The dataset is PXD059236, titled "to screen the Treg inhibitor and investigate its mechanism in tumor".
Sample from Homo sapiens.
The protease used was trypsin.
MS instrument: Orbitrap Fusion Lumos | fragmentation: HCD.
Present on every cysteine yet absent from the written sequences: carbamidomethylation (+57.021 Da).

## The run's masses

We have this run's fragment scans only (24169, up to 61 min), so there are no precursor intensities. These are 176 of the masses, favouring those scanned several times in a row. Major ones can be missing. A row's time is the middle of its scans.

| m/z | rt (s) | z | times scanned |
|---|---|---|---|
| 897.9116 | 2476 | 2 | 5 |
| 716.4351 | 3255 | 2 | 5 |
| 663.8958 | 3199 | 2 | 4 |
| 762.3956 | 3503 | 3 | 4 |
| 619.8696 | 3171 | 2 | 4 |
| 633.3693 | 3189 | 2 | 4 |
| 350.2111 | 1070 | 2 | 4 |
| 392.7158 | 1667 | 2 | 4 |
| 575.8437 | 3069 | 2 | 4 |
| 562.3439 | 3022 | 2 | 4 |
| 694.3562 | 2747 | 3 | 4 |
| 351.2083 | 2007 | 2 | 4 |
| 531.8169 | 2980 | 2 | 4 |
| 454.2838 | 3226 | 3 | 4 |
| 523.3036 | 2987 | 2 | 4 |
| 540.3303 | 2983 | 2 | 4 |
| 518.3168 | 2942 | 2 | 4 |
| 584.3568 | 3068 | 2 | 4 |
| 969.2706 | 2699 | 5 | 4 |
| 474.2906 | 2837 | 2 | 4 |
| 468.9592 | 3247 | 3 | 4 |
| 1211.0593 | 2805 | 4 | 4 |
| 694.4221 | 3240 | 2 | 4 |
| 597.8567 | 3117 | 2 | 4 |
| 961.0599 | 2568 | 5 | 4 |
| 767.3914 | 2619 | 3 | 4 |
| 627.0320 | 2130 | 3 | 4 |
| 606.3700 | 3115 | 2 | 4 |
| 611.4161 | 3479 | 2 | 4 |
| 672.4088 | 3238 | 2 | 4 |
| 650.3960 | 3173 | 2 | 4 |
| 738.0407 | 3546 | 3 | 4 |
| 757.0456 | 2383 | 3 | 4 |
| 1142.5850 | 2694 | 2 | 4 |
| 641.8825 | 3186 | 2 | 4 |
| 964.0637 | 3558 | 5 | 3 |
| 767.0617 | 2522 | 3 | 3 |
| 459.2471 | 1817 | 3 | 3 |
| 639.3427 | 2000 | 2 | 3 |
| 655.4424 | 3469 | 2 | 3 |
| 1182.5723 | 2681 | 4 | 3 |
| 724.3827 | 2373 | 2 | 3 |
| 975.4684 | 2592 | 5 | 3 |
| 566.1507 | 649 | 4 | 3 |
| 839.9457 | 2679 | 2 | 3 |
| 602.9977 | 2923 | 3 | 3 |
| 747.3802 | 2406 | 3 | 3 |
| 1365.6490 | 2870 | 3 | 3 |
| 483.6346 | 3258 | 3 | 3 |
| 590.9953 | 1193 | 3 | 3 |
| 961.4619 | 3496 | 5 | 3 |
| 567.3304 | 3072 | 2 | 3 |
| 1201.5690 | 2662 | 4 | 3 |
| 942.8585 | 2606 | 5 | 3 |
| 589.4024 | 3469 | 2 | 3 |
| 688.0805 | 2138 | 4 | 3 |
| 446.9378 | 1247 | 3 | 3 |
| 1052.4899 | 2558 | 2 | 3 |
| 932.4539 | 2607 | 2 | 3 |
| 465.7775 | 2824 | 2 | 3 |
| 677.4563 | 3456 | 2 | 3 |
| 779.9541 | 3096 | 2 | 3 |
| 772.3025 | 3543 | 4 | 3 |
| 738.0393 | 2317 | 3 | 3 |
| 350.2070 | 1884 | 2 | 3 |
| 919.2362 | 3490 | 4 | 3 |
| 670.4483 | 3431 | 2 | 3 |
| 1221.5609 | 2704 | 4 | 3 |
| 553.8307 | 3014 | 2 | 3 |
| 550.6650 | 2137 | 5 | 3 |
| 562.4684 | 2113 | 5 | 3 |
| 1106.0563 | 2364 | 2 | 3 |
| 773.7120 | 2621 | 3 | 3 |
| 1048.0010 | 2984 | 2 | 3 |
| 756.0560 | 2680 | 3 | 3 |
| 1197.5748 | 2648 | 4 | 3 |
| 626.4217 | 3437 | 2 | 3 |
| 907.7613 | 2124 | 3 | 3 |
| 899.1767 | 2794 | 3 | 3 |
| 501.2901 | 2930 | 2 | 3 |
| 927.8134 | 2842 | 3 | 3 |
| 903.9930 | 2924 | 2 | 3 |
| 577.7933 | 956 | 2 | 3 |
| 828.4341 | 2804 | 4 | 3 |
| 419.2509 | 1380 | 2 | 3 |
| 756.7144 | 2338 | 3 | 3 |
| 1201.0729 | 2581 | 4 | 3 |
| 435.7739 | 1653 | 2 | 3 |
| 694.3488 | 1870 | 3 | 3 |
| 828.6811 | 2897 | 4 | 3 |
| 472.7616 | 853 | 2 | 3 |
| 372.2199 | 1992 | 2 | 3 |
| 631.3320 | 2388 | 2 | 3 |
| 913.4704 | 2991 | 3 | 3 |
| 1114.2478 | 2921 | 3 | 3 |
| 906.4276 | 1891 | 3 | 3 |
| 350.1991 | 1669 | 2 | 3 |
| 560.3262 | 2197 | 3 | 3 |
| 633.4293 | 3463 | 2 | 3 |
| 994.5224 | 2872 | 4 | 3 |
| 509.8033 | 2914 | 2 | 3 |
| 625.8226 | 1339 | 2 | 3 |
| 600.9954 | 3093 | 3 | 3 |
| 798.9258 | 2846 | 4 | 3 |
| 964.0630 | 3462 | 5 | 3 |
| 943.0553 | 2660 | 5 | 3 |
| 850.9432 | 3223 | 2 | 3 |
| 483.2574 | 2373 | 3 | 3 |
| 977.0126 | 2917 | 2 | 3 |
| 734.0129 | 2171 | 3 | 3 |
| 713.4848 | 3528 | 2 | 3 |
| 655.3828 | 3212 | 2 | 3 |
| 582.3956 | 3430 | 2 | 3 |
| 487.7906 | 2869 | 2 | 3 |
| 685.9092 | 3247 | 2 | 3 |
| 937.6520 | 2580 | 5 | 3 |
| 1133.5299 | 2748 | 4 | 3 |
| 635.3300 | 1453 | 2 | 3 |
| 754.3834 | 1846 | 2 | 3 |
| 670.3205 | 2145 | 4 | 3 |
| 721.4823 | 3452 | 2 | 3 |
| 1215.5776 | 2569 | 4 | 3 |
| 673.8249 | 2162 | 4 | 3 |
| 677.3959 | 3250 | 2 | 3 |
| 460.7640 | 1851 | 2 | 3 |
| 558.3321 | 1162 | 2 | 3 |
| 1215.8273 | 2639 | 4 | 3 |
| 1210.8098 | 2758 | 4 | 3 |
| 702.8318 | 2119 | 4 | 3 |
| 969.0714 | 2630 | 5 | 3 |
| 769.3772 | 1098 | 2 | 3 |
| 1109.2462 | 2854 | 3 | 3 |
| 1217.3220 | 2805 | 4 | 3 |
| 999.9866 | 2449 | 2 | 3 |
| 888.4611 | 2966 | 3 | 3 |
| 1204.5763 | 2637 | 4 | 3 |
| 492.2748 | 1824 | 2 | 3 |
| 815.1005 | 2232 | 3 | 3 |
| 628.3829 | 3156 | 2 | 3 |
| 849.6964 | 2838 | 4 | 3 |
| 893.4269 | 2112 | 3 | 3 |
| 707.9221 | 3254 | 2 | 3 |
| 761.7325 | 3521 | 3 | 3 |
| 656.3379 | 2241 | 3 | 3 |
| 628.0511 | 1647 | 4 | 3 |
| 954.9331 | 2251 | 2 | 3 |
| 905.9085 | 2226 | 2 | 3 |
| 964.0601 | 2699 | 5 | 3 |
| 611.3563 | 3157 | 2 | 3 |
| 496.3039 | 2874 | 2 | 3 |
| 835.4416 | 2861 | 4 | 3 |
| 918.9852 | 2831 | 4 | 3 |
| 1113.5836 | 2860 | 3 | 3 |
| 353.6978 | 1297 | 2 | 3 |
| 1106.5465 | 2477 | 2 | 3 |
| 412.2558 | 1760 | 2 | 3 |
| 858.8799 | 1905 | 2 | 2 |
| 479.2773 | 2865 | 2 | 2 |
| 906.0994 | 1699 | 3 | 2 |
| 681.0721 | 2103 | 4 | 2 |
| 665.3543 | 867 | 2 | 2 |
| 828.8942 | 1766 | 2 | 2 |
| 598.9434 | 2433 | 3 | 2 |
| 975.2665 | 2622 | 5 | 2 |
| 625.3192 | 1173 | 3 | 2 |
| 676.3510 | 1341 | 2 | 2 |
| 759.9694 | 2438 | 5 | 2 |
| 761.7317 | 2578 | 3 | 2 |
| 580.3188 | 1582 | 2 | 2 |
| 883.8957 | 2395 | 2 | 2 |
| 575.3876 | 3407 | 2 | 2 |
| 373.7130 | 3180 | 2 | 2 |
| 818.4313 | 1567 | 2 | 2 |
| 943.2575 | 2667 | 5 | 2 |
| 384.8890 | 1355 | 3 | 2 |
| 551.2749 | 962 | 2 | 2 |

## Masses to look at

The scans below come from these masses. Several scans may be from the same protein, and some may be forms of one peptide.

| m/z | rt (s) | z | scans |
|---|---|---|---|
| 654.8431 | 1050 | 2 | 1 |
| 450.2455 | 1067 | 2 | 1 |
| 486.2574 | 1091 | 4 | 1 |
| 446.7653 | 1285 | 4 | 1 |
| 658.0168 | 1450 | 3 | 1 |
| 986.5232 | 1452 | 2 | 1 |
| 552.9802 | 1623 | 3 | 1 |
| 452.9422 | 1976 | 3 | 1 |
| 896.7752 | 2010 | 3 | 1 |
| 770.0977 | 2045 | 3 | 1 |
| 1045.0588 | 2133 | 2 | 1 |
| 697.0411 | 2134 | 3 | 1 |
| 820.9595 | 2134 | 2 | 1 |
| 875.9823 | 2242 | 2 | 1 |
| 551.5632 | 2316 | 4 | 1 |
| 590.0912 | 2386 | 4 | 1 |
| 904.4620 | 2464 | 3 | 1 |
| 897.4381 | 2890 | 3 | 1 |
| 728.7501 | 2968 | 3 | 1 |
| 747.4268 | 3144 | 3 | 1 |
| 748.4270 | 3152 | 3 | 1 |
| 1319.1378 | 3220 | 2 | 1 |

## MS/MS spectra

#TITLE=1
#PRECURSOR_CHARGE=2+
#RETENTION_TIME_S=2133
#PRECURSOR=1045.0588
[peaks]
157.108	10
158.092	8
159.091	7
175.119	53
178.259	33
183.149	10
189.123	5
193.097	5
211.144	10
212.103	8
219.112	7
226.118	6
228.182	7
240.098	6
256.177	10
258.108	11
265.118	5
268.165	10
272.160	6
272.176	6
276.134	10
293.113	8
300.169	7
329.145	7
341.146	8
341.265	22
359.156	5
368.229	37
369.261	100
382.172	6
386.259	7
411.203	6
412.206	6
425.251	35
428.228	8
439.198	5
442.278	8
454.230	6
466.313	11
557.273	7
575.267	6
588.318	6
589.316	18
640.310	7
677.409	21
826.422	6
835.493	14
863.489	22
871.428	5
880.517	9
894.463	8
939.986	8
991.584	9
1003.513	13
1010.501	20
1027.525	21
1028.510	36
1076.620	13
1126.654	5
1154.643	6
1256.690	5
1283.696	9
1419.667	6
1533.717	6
Best candidate: RVLPPNWKYESSTASALVA [high, 99%]
Source protein: Small ribosomal subunit protein uS15 (RPS13, P62277)
Matched peaks:
m/z 369.261: b3
m/z 341.265: a3
m/z 863.489: b7
m/z 677.409: b6
m/z 835.493: a7
m/z 466.313: b4
m/z 256.177: b2
m/z 991.584: b8
m/z 1283.696: b10
m/z 894.463: b16^2
m/z 159.091: imm W
m/z 228.182: a2
m/z 272.160: int SAL
m/z 1154.643: b9
m/z 1126.654: a9
m/z 189.123: y2

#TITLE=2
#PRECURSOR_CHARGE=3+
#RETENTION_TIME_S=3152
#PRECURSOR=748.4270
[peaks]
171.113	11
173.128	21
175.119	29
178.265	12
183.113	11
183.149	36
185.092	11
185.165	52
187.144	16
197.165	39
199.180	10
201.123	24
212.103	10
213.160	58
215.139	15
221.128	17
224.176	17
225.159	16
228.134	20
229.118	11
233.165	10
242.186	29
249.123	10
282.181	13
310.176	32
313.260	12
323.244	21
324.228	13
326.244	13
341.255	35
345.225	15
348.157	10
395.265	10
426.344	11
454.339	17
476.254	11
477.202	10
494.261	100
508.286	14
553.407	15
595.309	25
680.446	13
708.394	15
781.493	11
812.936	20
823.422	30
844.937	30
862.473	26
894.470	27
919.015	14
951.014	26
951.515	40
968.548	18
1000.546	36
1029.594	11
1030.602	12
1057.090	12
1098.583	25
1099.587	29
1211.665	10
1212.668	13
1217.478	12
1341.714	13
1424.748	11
Best candidate: KLVIVSLM(ox)ELFKDITPSYK at M+3 [high, 99%]
Source protein: Nucleolar complex protein 3 homolog (NOC3L, Q8WTT2)
Matched peaks:
m/z 494.261: y4
m/z 951.515: y8
m/z 341.255: b3
m/z 310.176: y2
m/z 823.422: y7
m/z 242.186: b2
m/z 1099.587: y9 iso1
m/z 595.309: y5
m/z 1098.583: y9
m/z 323.244: b3-H2O
m/z 454.339: b4
m/z 224.176: b2-H2O
m/z 225.159: b2-NH3
m/z 708.394: y6
m/z 553.407: b5
m/z 1212.668: y10 iso1
m/z 326.244: int LVI
m/z 324.228: b3-NH3
m/z 313.260: a3
m/z 1030.602: b9 iso1
m/z 476.254: y4-H2O
m/z 1029.594: b9
m/z 426.344: a4
m/z 1211.665: y10
m/z 477.202: int SLM(ox)E
m/z 348.157: int SLM(ox)

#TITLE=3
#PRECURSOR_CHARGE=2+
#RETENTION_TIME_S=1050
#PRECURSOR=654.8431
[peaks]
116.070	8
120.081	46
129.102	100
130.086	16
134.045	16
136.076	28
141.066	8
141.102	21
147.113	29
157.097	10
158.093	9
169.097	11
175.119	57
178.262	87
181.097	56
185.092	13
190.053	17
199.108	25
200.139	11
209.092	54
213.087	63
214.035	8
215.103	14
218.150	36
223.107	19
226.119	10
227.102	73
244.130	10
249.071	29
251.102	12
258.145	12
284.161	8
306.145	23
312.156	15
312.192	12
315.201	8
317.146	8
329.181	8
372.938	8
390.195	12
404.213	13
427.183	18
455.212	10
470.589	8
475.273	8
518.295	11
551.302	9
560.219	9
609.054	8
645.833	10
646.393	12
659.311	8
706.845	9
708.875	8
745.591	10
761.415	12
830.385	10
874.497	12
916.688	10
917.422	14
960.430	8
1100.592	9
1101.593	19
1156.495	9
Best candidate: (pyro)-QPPEIDKKNEK [high, 99%]
Source protein: Protein LYRIC (MTDH, Q86UE4)
Matched peaks:
m/z 129.102: y1-H2O
m/z 181.097: a2
m/z 209.092: b2
m/z 147.113: y1
m/z 306.145: b3
m/z 130.086: y1-NH3
m/z 646.393: y5
m/z 390.195: y3
m/z 761.415: y6
m/z 874.497: y7
m/z 258.145: y2-H2O
m/z 518.295: y4
m/z 645.833: precursor-H2O^2
m/z 455.212: int PEID
m/z 1100.592: y9

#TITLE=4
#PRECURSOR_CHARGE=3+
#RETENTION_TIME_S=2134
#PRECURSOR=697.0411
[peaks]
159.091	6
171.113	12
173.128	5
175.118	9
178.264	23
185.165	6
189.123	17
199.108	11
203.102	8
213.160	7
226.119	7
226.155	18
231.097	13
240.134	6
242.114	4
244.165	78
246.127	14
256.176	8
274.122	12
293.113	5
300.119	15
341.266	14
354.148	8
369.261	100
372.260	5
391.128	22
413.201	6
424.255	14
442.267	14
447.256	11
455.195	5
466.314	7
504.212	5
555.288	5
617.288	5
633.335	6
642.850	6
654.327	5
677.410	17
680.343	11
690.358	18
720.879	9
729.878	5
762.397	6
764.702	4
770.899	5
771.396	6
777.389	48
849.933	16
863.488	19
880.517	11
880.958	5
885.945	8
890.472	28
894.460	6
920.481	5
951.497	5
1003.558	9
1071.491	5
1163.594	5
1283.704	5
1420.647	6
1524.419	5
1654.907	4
Same neutral mass as scan 1, at another charge and at about the same time. Recurring here: scan 1's b2, b3, b4, b6, b7, b16^2 and y2.
Best candidate: RVLPPNWKYESSTASALVA [fairly high, 90%]
Source protein: Small ribosomal subunit protein uS15 (RPS13, P62277)
Matched peaks:
m/z 369.261: b3
m/z 863.488: b7
m/z 189.123: y2
m/z 677.410: b6
m/z 849.933: b15-H2O^2
m/z 341.266: a3
m/z 442.267: y5-H2O
m/z 171.113: y2-H2O
m/z 256.176: b2
m/z 885.945: b16-NH3^2
m/z 466.314: b4
m/z 159.091: imm W
m/z 771.396: b13-NH3^2
m/z 894.460: b16^2
m/z 770.899: b13-H2O^2

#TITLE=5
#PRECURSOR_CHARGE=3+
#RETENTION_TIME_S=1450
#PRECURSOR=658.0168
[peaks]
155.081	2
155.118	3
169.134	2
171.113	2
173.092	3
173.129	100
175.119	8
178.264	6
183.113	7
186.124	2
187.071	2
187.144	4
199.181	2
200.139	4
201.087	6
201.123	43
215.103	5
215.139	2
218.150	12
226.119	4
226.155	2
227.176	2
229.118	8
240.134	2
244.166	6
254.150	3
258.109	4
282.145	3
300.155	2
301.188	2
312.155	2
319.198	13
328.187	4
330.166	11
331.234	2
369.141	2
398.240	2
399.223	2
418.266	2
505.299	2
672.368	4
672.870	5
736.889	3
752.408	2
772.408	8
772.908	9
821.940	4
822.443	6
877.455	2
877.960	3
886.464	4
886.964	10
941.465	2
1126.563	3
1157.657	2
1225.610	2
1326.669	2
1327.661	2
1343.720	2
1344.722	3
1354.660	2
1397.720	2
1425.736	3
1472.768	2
Best candidate: TVEVAEGEAVRTPQSVTAK [high, 99%]
Source protein: Protein LYRIC (MTDH, Q86UE4)
Matched peaks:
m/z 173.129: a2
m/z 201.123: b2
m/z 319.198: y3
m/z 218.150: y2
m/z 330.166: b3
m/z 772.908: y15^2 iso1
m/z 229.118: int VE
m/z 772.408: y15^2
m/z 183.113: b2-H2O
m/z 201.087: int AE
m/z 822.443: y16^2 iso1
m/z 672.870: y13^2 iso1
m/z 672.368: y13^2
m/z 328.187: int VEV
m/z 886.464: y17^2
m/z 821.940: y16^2
m/z 258.109: int AEG
m/z 200.139: y2-H2O
m/z 226.119: int PQ
m/z 736.889: y14^2
m/z 877.960: y17-H2O^2 iso1
m/z 1344.722: y13 iso1
m/z 282.145: int EVA-H2O
m/z 173.092: int TA
m/z 877.455: y17-H2O^2
m/z 312.155: b3-H2O
m/z 187.071: int EG
m/z 171.113: int VA
m/z 1343.720: y13
m/z 505.299: y5
m/z 155.081: int TA-H2O
m/z 1225.610: b12-NH3
m/z 399.223: int VEVA
m/z 1472.768: y14
m/z 300.155: int EVA
m/z 1157.657: y11
m/z 418.266: y4
m/z 301.188: y3-H2O

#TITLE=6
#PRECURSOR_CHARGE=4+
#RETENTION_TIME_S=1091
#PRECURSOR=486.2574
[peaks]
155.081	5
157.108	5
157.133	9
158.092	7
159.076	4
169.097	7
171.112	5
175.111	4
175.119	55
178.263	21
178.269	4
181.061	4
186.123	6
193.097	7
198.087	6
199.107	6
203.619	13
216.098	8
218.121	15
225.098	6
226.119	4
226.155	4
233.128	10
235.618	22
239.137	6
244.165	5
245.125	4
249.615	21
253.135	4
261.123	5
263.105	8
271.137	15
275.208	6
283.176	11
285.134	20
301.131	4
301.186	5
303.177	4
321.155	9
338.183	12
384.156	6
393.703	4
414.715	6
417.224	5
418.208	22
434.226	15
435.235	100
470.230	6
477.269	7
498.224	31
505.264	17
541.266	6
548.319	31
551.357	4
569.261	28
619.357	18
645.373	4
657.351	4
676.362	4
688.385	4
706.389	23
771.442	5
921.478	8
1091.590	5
Best candidate: GRM(ox)HAPGKGLSQSALPYR [high, 99%]
Source protein: Small ribosomal subunit protein uS15 (RPS13, P62277)
Matched peaks:
m/z 435.235: y3
m/z 175.119: y1
m/z 548.319: y4
m/z 498.224: b4
m/z 569.261: b5
m/z 706.389: y6
m/z 418.208: y3-NH3
m/z 249.615: b4^2
m/z 285.134: b5^2
m/z 619.357: y5
m/z 505.264: b5-CH4SO
m/z 218.121: y3^2
m/z 434.226: b4-CH4SO
m/z 338.183: y2
m/z 283.176: int PGK
m/z 233.128: int PY-CO
m/z 321.155: y2-NH3
m/z 921.478: y8
m/z 216.098: int SQ
m/z 169.097: int AP
m/z 158.092: y1-NH3
m/z 541.266: a5
m/z 186.123: int GK
m/z 470.230: a4
m/z 198.087: int SQ-H2O
m/z 1091.590: y10
m/z 417.224: y3-H2O
m/z 171.112: int GL
m/z 261.123: int PY
m/z 155.081: int PG
m/z 157.108: y1-H2O
m/z 159.076: int SA
m/z 226.119: int APG

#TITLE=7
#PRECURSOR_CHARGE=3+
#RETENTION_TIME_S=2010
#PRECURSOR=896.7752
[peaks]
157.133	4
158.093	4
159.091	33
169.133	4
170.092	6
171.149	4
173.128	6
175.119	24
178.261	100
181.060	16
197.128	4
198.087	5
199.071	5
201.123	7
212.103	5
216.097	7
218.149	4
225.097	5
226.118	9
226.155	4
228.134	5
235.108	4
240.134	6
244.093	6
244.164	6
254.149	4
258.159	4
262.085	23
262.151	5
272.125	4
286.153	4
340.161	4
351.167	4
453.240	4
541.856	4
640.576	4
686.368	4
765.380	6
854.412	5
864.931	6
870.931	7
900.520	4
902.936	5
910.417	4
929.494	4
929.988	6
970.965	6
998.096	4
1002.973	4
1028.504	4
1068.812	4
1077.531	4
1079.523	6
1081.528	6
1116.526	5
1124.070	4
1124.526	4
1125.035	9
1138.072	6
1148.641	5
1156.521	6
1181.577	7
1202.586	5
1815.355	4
Best candidate: no reliable match

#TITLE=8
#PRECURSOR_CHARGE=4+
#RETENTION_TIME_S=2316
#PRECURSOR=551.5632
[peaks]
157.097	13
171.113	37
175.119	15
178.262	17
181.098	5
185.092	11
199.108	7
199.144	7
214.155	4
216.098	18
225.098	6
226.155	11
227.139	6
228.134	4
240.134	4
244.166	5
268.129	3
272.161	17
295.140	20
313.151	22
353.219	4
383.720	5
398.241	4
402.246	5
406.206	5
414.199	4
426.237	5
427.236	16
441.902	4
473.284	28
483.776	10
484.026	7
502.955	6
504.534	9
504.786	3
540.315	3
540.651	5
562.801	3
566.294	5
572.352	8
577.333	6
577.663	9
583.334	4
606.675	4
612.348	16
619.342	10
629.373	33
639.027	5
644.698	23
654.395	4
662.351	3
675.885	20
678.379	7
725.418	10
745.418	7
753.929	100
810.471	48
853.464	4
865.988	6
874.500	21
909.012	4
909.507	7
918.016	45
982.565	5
Best candidate: GLTPSQIGVILRDSHGVAQVR [high, 99%]
Source protein: Small ribosomal subunit protein uS15 (RPS13, P62277)
Matched peaks:
m/z 753.929: y14^2
m/z 810.471: y15^2
m/z 918.016: y17^2
m/z 171.113: b2
m/z 629.373: y6
m/z 473.284: y4
m/z 644.698: y18^3
m/z 313.151: int PSQ
m/z 874.500: y16^2
m/z 675.885: b13^2
m/z 295.140: int PSQ-H2O
m/z 216.098: int SQ
m/z 272.161: b3
m/z 427.236: y8^2
m/z 612.348: y17^3
m/z 175.119: y1
m/z 157.097: int GV
m/z 185.092: int PS
m/z 725.418: y13^2
m/z 483.776: y18^4
m/z 619.342: y11^2
m/z 577.663: b17^3
m/z 572.352: y5
m/z 484.026: y18^4 iso1
m/z 199.108: int TP
m/z 678.379: y19^3
m/z 909.507: y17-NH3^2
m/z 745.418: y14-NH3^2
m/z 225.098: int SH
m/z 502.955: y14^3
m/z 865.988: b17^2
m/z 540.651: y15^3
m/z 383.720: y7^2
m/z 402.246: y3
m/z 426.237: int PSQI
m/z 181.098: int TP-H2O
m/z 566.294: b6-H2O
m/z 244.166: a3
m/z 583.334: y16^3
m/z 414.199: int TPSQ
m/z 228.134: int QV
m/z 398.241: int QIGV
m/z 909.012: y17-H2O^2
m/z 562.801: y10^2

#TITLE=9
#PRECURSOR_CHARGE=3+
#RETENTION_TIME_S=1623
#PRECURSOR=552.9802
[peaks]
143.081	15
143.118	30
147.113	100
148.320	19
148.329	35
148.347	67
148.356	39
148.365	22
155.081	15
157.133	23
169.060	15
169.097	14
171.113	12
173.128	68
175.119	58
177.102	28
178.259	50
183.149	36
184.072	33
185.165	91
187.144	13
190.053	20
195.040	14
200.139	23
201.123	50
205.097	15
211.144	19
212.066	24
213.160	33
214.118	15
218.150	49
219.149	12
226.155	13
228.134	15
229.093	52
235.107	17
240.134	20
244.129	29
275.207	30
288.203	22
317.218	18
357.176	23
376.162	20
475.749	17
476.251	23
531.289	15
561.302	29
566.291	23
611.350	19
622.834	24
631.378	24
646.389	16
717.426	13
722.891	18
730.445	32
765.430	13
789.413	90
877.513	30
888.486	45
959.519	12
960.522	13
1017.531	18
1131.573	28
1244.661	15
Best candidate: VLTVINQ(deam)TQKENLR [medium, 80%]; VLTVIN(deam)QTQKENLR [very low, 15%]
Source protein: Large ribosomal subunit protein uL29 (RPL35, P42766)
Matched peaks (top candidate):
m/z 185.165: a2
m/z 175.119: y1
m/z 888.486: y7
m/z 213.160: b2
m/z 1131.573: y9
m/z 622.834: y10^2
m/z 357.176: int INQ(deam)
m/z 566.291: y9^2
m/z 288.203: y2
m/z 1017.531: y8
m/z 722.891: y12^2
m/z 1244.661: y10
m/z 531.289: y4

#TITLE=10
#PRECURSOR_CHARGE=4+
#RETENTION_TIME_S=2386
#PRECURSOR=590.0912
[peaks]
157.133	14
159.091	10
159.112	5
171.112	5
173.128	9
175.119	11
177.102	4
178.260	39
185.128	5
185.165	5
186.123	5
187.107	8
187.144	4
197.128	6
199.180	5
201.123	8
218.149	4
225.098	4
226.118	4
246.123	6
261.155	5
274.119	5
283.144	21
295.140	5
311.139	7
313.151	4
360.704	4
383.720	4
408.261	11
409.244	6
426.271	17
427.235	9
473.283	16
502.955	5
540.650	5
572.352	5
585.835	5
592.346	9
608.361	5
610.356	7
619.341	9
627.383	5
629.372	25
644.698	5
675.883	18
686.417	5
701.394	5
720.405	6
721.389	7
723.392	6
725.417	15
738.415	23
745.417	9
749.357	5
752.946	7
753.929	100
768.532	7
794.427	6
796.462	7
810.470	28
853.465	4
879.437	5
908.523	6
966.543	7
Relative to scan 8, the neutral mass is about 154.11 Da heavier. Shared peaks include that scan's y8^2, y11^2, y13^2, y14^2, y14^3, y15^2, y15^3 and y18^3. Shifted by that mass, divided by the ion's charge: that scan's b3 to 426.271 (b4 here), b13^2 to 752.946 (b14^2 here).
Best candidate: (+26)-KGLTPSQIGVILRDSHGVAQVR [medium, 80%]
Source protein: Small ribosomal subunit protein uS15 (RPS13, P62277), if the peptide is right
Matched peaks:
m/z 753.929: y14^2
m/z 810.470: y15^2
m/z 629.372: y6
m/z 738.415: b7
m/z 675.883: y12^2
m/z 426.271: b4
m/z 473.283: y4
m/z 725.417: y13^2
m/z 408.261: b4-H2O
m/z 175.119: y1
m/z 619.341: y11^2
m/z 592.346: b6-H2O
m/z 745.417: y14-NH3^2
m/z 427.235: y8^2
m/z 966.543: y18^2
m/z 610.356: b6
m/z 796.462: b15^2
m/z 752.946: b14^2
m/z 721.389: b7-NH3
m/z 409.244: b4-NH3
m/z 908.523: b9
m/z 720.405: b7-H2O
m/z 644.698: y18^3
m/z 502.955: y14^3
m/z 572.352: y5
m/z 585.835: precursor-NH3^4
m/z 540.650: y15^3
m/z 171.112: int GL
m/z 295.140: int PSQ-H2O
m/z 313.151: int PSQ
m/z 853.465: y8
m/z 225.098: int SH
m/z 383.720: y7^2
m/z 360.704: b7-H2O^2

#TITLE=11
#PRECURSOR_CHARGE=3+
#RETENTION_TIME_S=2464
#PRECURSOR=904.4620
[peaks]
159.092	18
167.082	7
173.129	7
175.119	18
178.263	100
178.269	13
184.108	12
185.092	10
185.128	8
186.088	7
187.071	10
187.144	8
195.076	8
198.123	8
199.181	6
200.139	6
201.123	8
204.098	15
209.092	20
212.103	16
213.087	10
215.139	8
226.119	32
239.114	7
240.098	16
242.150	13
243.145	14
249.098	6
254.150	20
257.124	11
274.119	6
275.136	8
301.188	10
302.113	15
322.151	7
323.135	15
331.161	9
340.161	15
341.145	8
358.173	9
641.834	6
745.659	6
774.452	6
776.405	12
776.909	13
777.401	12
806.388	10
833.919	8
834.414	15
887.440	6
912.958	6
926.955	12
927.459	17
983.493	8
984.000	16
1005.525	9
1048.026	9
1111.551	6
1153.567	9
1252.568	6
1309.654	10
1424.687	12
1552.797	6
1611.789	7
Best candidate: unidentified

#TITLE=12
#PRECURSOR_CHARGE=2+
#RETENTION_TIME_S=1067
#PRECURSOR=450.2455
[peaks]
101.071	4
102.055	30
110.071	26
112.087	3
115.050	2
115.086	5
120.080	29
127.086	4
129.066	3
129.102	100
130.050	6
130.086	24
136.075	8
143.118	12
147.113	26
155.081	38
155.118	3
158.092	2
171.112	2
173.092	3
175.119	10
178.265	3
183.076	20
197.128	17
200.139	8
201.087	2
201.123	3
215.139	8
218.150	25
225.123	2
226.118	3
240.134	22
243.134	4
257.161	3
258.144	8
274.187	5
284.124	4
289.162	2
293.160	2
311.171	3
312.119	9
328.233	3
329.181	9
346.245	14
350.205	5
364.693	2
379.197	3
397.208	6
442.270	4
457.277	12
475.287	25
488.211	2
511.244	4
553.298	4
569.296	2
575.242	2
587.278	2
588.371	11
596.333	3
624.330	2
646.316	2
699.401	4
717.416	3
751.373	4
Best candidate: (pyro)-QAKLAEEK [low, 50%]
Source protein: Troponin T, slow skeletal muscle (TNNT1, P13805), if the peptide is right
Matched peaks:
m/z 129.102: y1-H2O
m/z 155.081: a2
m/z 102.055: imm E
m/z 147.113: y1
m/z 130.086: y1-NH3
m/z 183.076: b2
m/z 258.144: y2-H2O
m/z 350.205: y6-H2O^2
m/z 101.071: imm Q
m/z 699.401: y6-H2O
m/z 311.171: b3
m/z 717.416: y6
m/z 624.330: b6
m/z 293.160: b3-H2O

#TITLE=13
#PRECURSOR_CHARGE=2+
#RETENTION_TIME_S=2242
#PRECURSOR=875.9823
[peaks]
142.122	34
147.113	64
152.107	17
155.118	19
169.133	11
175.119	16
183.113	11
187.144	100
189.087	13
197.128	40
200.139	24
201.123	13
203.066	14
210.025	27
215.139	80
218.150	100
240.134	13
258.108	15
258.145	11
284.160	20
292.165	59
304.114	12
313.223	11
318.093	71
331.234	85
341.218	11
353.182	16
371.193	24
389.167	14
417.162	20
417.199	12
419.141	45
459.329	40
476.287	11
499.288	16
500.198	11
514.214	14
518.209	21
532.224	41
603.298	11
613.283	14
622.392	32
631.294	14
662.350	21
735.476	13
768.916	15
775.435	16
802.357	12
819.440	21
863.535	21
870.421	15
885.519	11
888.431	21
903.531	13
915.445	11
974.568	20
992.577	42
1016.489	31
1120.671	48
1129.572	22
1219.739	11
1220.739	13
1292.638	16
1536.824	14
Best candidate: LTSDDVKEQIYKLAK [high, 99%]
Source protein: Small ribosomal subunit protein uS15 (RPS13, P62277)
Matched peaks:
m/z 187.144: a2
m/z 218.150: y2
m/z 331.234: y3
m/z 215.139: b2
m/z 318.093: int SDD
m/z 147.113: y1
m/z 292.165: int YK
m/z 1120.671: y9
m/z 419.141: int TSDD
m/z 992.577: y8
m/z 532.224: b5
m/z 459.329: y4
m/z 197.128: b2-H2O
m/z 622.392: y5
m/z 1016.489: b9
m/z 371.193: b7-H2O^2
m/z 200.139: y2-H2O
m/z 1129.572: b10
m/z 888.431: b8
m/z 819.440: y14^2
m/z 863.535: y7
m/z 284.160: b3-H2O
m/z 974.568: y8-H2O
m/z 417.162: int SDDV
m/z 499.288: int KEQI
m/z 1292.638: b11
m/z 870.421: b8-H2O
m/z 258.108: int EQ
m/z 768.916: y13^2
m/z 1536.824: y13
m/z 613.283: b6-H2O
m/z 631.294: b6
m/z 514.214: b5-H2O
m/z 203.066: int SD
m/z 201.123: y2-NH3
m/z 189.087: int TS
m/z 240.134: int KE-H2O
m/z 735.476: y6
m/z 1220.739: y10 iso1
m/z 417.199: b4
m/z 304.114: int TSD
m/z 1219.739: y10
m/z 603.298: a6
m/z 258.145: int KE
m/z 313.223: y3-H2O
m/z 476.287: int YKLA

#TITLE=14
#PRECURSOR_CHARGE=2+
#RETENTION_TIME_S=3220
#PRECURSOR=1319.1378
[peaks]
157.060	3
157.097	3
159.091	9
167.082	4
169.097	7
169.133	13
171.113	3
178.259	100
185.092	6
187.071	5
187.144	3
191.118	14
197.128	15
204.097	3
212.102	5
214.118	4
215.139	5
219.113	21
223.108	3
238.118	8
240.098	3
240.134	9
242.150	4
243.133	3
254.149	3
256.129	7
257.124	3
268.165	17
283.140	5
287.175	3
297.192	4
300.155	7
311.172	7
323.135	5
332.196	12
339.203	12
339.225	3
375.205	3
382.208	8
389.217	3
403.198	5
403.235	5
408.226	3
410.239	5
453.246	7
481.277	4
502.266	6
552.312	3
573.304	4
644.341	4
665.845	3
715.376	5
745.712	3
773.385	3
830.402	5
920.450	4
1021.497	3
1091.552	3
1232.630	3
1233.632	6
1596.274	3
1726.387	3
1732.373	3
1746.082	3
Best candidate: no peptide assigned

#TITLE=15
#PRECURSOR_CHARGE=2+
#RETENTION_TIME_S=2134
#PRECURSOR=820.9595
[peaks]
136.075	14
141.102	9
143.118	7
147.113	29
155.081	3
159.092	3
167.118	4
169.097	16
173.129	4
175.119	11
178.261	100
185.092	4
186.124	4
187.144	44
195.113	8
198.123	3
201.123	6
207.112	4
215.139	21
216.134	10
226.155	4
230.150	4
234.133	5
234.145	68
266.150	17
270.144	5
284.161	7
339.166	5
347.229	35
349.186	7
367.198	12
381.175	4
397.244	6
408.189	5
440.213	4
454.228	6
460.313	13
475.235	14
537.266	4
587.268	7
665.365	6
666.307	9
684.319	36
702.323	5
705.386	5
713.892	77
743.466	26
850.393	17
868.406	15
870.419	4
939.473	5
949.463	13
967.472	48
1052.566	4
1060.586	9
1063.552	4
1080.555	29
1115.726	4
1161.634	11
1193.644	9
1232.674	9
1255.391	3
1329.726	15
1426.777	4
Best candidate: TLPPATSTEPSVILSK [high, 99%]
Source protein: Protein LYRIC (MTDH, Q86UE4)
Matched peaks:
m/z 713.892: y14^2
m/z 234.145: y2
m/z 187.144: a2
m/z 347.229: y3
m/z 147.113: y1
m/z 743.466: y7
m/z 215.139: b2
m/z 266.150: int PPA
m/z 169.097: int PA
m/z 1329.726: y13
m/z 460.313: y4
m/z 367.198: int PPAT
m/z 1161.634: y11
m/z 216.134: y2-H2O
m/z 1232.674: y12
m/z 141.102: int PA-CO
m/z 1060.586: y10
m/z 195.113: int PP
m/z 587.268: int PATSTE
m/z 284.161: int PSV
m/z 665.365: y13^2
m/z 201.123: int LS
m/z 454.228: int PPATS
m/z 397.244: int PSVI
m/z 270.144: int PAT
m/z 1426.777: y14
m/z 173.129: int LS-CO
m/z 185.092: int PS
m/z 167.118: int PP-CO

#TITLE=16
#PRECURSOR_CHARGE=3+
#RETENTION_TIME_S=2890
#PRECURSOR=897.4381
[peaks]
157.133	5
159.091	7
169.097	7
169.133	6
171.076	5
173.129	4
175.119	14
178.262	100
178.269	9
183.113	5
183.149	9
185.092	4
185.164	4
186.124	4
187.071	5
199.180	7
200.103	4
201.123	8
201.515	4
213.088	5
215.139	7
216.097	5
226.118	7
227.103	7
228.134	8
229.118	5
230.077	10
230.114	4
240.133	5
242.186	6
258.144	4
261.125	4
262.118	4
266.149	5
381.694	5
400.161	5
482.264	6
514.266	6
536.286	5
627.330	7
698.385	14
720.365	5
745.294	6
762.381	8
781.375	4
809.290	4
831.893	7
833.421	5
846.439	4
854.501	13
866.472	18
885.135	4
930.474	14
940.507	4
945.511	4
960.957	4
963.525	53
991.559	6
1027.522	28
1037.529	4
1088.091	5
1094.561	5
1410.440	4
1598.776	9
Best candidate: no reliable match

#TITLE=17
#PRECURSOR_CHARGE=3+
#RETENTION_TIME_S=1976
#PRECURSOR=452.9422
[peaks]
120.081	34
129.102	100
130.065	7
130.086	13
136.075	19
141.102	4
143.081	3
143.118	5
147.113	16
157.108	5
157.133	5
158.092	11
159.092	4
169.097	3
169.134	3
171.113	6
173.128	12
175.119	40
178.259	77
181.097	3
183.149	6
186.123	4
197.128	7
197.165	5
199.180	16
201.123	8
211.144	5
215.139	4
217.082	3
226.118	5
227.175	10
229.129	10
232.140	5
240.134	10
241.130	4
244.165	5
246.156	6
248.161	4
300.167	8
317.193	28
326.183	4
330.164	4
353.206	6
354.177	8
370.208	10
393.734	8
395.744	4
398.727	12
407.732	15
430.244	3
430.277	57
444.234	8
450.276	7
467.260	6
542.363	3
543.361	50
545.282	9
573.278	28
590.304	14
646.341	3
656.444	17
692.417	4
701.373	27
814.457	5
Best candidate: RTWEKLLLAAR [high, 99%]
Source protein: Small ribosomal subunit protein uS2 (RPSA, P08865) (or a close relative)
Matched peaks:
m/z 430.277: y4
m/z 543.361: y5
m/z 175.119: y1
m/z 573.278: b4
m/z 317.193: y3
m/z 701.373: b5
m/z 656.444: y6
m/z 407.732: b6^2
m/z 398.727: b6-H2O^2
m/z 158.092: y1-NH3
m/z 229.129: y2-NH3
m/z 545.282: a4
m/z 444.234: b3
m/z 300.167: y3-NH3
m/z 246.156: y2
m/z 814.457: b6
m/z 157.108: y1-H2O
m/z 241.130: b2-NH3
m/z 159.092: imm W

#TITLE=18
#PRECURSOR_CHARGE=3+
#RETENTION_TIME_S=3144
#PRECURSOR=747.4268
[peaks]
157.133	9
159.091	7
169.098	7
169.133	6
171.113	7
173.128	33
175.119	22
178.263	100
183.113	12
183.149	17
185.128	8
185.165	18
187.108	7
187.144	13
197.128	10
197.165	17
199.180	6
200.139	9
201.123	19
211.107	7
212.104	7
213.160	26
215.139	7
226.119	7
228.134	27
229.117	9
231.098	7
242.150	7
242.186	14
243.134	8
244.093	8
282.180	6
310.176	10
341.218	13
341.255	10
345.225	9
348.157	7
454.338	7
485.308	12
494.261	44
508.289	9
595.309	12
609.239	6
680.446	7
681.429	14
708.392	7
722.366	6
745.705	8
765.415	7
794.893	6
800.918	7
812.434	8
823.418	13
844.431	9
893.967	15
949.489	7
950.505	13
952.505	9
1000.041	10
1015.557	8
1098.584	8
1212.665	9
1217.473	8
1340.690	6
Best candidate: KLVIVSLM(ox)ELFKDITPSYK [high, 99%]
Source protein: Nucleolar complex protein 3 homolog (NOC3L, Q8WTT2)
Matched peaks:
m/z 494.261: y4
m/z 893.967: y15^2
m/z 242.186: b2
m/z 823.418: y7
m/z 950.505: y16^2
m/z 595.309: y5
m/z 1000.041: y17^2
m/z 310.176: y2
m/z 341.255: b3
m/z 844.431: y14^2
m/z 1098.584: y9
m/z 812.434: y14-CH4SO^2
m/z 348.157: int SLM(ox)
m/z 454.338: b4
m/z 708.392: y6
m/z 800.918: y13^2

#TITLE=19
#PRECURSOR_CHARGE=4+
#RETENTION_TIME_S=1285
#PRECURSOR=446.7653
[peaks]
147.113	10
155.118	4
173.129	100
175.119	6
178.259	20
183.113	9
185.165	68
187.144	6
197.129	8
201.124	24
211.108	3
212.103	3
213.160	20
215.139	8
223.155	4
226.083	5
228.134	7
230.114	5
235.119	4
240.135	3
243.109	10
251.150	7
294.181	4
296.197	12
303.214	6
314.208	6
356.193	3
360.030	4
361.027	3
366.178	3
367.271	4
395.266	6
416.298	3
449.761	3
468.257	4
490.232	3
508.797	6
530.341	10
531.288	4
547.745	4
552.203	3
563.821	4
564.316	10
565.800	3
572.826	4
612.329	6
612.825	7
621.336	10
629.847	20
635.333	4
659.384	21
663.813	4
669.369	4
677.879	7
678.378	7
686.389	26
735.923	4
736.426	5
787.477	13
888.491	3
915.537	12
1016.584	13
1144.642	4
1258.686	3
Best candidate: VLTVINQTQKENLRK [high, 99%]
Source protein: Large ribosomal subunit protein uL29 (RPL35, P42766)
Matched peaks:
m/z 173.129: int TV-CO
m/z 185.165: a2
m/z 686.389: y11^2
m/z 201.124: int TV
m/z 659.384: y5
m/z 629.847: y10^2
m/z 213.160: b2
m/z 787.477: y6
m/z 1016.584: y8
m/z 915.537: y7
m/z 296.197: b3-H2O
m/z 147.113: y1
m/z 621.336: y10-NH3^2
m/z 564.316: y9-NH3^2
m/z 530.341: y4
m/z 243.109: int NQ
m/z 183.113: int TV-H2O
m/z 197.129: int LT-H2O
m/z 215.139: int LT
m/z 678.378: y11-NH3^2 iso1
m/z 677.879: y11-NH3^2
m/z 228.134: int IN
m/z 187.144: int LT-CO
m/z 508.797: y8^2
m/z 303.214: y2
m/z 395.266: b4-H2O
m/z 314.208: b3
m/z 230.114: int QT
m/z 736.426: y12^2 iso1
m/z 735.923: y12^2
m/z 572.826: y9^2
m/z 1144.642: y9
m/z 563.821: y9-H2O^2
m/z 416.298: y3
m/z 449.761: y7-NH3^2
m/z 356.193: int INQ
m/z 1258.686: y10
m/z 212.103: int QT-H2O

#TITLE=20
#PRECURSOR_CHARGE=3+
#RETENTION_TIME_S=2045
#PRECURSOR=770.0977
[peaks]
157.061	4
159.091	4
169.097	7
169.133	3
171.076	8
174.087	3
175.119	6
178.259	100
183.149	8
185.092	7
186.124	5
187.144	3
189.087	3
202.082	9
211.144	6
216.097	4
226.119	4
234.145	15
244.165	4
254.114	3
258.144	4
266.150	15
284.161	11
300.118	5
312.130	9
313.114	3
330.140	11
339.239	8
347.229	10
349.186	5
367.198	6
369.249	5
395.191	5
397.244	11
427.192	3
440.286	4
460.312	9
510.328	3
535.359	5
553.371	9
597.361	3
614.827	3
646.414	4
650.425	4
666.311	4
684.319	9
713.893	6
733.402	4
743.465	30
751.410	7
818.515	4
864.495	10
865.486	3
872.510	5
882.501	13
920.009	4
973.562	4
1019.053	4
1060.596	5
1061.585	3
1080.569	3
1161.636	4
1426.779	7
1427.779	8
Relative to scan 15, the neutral mass is about 667.37 Da heavier. Shared peaks include scan 15's y2, y3, y4, y7, y10, y11, y14 and y14^2. Moved by the same mass: that scan's b2 to 882.501 (b8 here).
Best candidate: NSQPIKTLPPATSTEPSVILSK [high, 99%]
Source protein: Protein LYRIC (MTDH, Q86UE4)
Matched peaks:
m/z 743.465: y7
m/z 266.150: int PPA
m/z 234.145: y2
m/z 882.501: b8
m/z 284.161: int PSV
m/z 330.140: b3
m/z 397.244: int PSVI
m/z 347.229: y3
m/z 864.495: b8-H2O
m/z 460.312: y4
m/z 312.130: b3-H2O
m/z 553.371: int PIKTL
m/z 202.082: b2
m/z 1427.779: y14 iso1
m/z 339.239: int PIK
m/z 751.410: b7-H2O
m/z 1426.779: y14
m/z 367.198: int PPAT
m/z 713.893: y14^2
m/z 872.510: y8
m/z 1060.596: y10
m/z 973.562: y9
m/z 1161.636: y11
m/z 440.286: int PIKT
m/z 650.425: int PIKTLP
m/z 646.414: y6
m/z 597.361: int PSVILS
m/z 174.087: a2
m/z 865.486: b8-NH3
m/z 313.114: b3-NH3
m/z 510.328: int PSVIL
m/z 427.192: b4

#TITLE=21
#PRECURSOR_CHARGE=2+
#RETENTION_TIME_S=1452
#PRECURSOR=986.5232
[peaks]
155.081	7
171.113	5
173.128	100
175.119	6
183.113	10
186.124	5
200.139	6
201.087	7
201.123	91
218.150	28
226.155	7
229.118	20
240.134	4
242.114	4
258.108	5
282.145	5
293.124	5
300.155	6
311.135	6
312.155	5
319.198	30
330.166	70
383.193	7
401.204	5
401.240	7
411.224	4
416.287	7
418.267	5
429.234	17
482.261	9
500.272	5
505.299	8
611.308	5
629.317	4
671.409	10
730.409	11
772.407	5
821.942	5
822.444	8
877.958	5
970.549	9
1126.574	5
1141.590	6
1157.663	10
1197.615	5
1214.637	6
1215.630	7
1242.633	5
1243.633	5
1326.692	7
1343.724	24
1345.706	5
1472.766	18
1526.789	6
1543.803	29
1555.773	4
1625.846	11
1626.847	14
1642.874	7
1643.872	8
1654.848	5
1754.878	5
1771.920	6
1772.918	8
The same neutral mass as scan 5, in a different charge state and at about the same time. The peaks in common include scan 5's y3, y4, y5, y11, y13, y14, y15^2 and y16^2.
Best candidate: TVEVAEGEAVRTPQSVTAK [high, 99%]
Source protein: Protein LYRIC (MTDH, Q86UE4)
Matched peaks:
m/z 173.128: a2
m/z 201.123: b2
m/z 330.166: b3
m/z 319.198: y3
m/z 1543.803: y15
m/z 218.150: y2
m/z 1343.724: y13
m/z 229.118: int VE
m/z 1472.766: y14
m/z 429.234: b4
m/z 1626.847: y16-NH3 iso1
m/z 730.409: y7
m/z 1625.846: y16-NH3
m/z 183.113: b2-H2O
m/z 1157.663: y11
m/z 482.261: b5-H2O
m/z 1772.918: y17 iso1
m/z 1643.872: y16 iso1
m/z 822.444: y16^2 iso1
m/z 505.299: y5
m/z 1326.692: y13-NH3
m/z 201.087: int AE
m/z 1215.630: a12 iso1
m/z 1642.874: y16
m/z 401.240: y4-NH3
m/z 1214.637: a12
m/z 1526.789: y15-NH3
m/z 200.139: y2-H2O
m/z 1141.590: b11
m/z 1771.920: y17
m/z 300.155: int EVA
m/z 312.155: b3-H2O
m/z 1243.633: b12 iso1
m/z 500.272: b5
m/z 418.267: y4
m/z 258.108: int AEG
m/z 1242.633: b12
m/z 611.308: b6-H2O
m/z 772.407: y15^2
m/z 171.113: int VA
m/z 1754.878: b17
m/z 877.958: b17^2
m/z 821.942: y16^2
m/z 282.145: int EVA-H2O
m/z 411.224: b4-H2O
m/z 629.317: b6

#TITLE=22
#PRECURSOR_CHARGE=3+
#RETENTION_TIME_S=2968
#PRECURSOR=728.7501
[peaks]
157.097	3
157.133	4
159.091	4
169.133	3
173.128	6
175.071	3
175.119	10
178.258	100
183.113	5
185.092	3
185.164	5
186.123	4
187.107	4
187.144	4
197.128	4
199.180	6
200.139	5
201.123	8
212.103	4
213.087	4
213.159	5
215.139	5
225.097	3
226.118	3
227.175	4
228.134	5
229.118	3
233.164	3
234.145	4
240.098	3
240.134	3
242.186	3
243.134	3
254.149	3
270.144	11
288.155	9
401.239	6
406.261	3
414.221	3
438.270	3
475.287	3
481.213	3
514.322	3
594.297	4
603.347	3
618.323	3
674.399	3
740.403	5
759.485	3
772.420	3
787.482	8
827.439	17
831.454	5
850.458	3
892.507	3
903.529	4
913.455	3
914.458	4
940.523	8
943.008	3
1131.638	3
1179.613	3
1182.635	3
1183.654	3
Best candidate: SSILLKNFVELISHQQLSK [high, 99%]
Source protein: Testis-expressed protein 10 (TEX10, Q9NXF1)
Matched peaks:
m/z 827.439: y7
m/z 270.144: b3-H2O
m/z 288.155: b3
m/z 940.523: y8
m/z 401.239: b4
m/z 740.403: y6
m/z 234.145: y2
m/z 903.529: b8
m/z 514.322: b5
m/z 481.213: int SHQQ
m/z 892.507: y15^2
m/z 475.287: y4
m/z 414.221: y7^2
m/z 175.071: b2
m/z 1131.638: b10
m/z 603.347: y5

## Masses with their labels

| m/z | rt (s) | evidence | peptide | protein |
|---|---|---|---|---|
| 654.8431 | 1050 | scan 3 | (pyro)-QPPEIDKKNEK | MTDH |
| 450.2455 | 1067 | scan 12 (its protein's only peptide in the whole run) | (pyro)-QAKLAEEK (only a guess) | TNNT1, if the peptide is right (rests on one peptide) |
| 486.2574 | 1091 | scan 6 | GRM(ox)HAPGKGLSQSALPYR | RPS13 |
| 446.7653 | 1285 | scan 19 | VLTVINQTQKENLRK | RPL35 |
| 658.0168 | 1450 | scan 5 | TVEVAEGEAVRTPQSVTAK | MTDH |
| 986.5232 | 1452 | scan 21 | TVEVAEGEAVRTPQSVTAK | MTDH |
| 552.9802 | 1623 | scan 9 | VLTVINQ(deam)TQKENLR (site uncertain) | RPL35 |
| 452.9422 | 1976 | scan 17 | RTWEKLLLAAR | RPSA (or a close relative) |
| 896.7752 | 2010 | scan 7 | unassigned | - |
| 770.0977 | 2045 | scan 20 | NSQPIKTLPPATSTEPSVILSK | MTDH |
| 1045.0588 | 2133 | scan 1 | RVLPPNWKYESSTASALVA | RPS13 |
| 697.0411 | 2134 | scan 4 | RVLPPNWKYESSTASALVA | RPS13 |
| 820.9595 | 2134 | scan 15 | TLPPATSTEPSVILSK | MTDH |
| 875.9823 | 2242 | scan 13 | LTSDDVKEQIYKLAK | RPS13 |
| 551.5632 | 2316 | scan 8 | GLTPSQIGVILRDSHGVAQVR | RPS13 |
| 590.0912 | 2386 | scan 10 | (+26)-KGLTPSQIGVILRDSHGVAQVR (uncertain) | RPS13, if the peptide is right |
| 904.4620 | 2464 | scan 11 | unassigned | - |
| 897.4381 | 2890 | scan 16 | unassigned | - |
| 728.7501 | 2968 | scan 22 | SSILLKNFVELISHQQLSK | TEX10 |
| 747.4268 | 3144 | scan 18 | KLVIVSLM(ox)ELFKDITPSYK | NOC3L |
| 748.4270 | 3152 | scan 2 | KLVIVSLM(ox)ELFKDITPSYK at M+3 | NOC3L |
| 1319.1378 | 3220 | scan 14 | unassigned | - |

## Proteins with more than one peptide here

- Scans 1, 4, 6, 8 and 13: 4 peptides of Small ribosomal subunit protein uS15 (RPS13, P62277). These scans cover residues 2-19, 28-42, 44-64 and 133-151 of its 151 residues. Scan 10 may belong here too.
- Scans 3, 5, 15, 20 and 21: 4 peptides of Protein LYRIC (MTDH, Q86UE4). These scans cover residues 132-161 and 505-526 of its 582 residues.
- Scans 9 and 19: 2 peptides of Large ribosomal subunit protein uL29 (RPL35, P42766). These scans cover residues 57-71 of its 123 residues.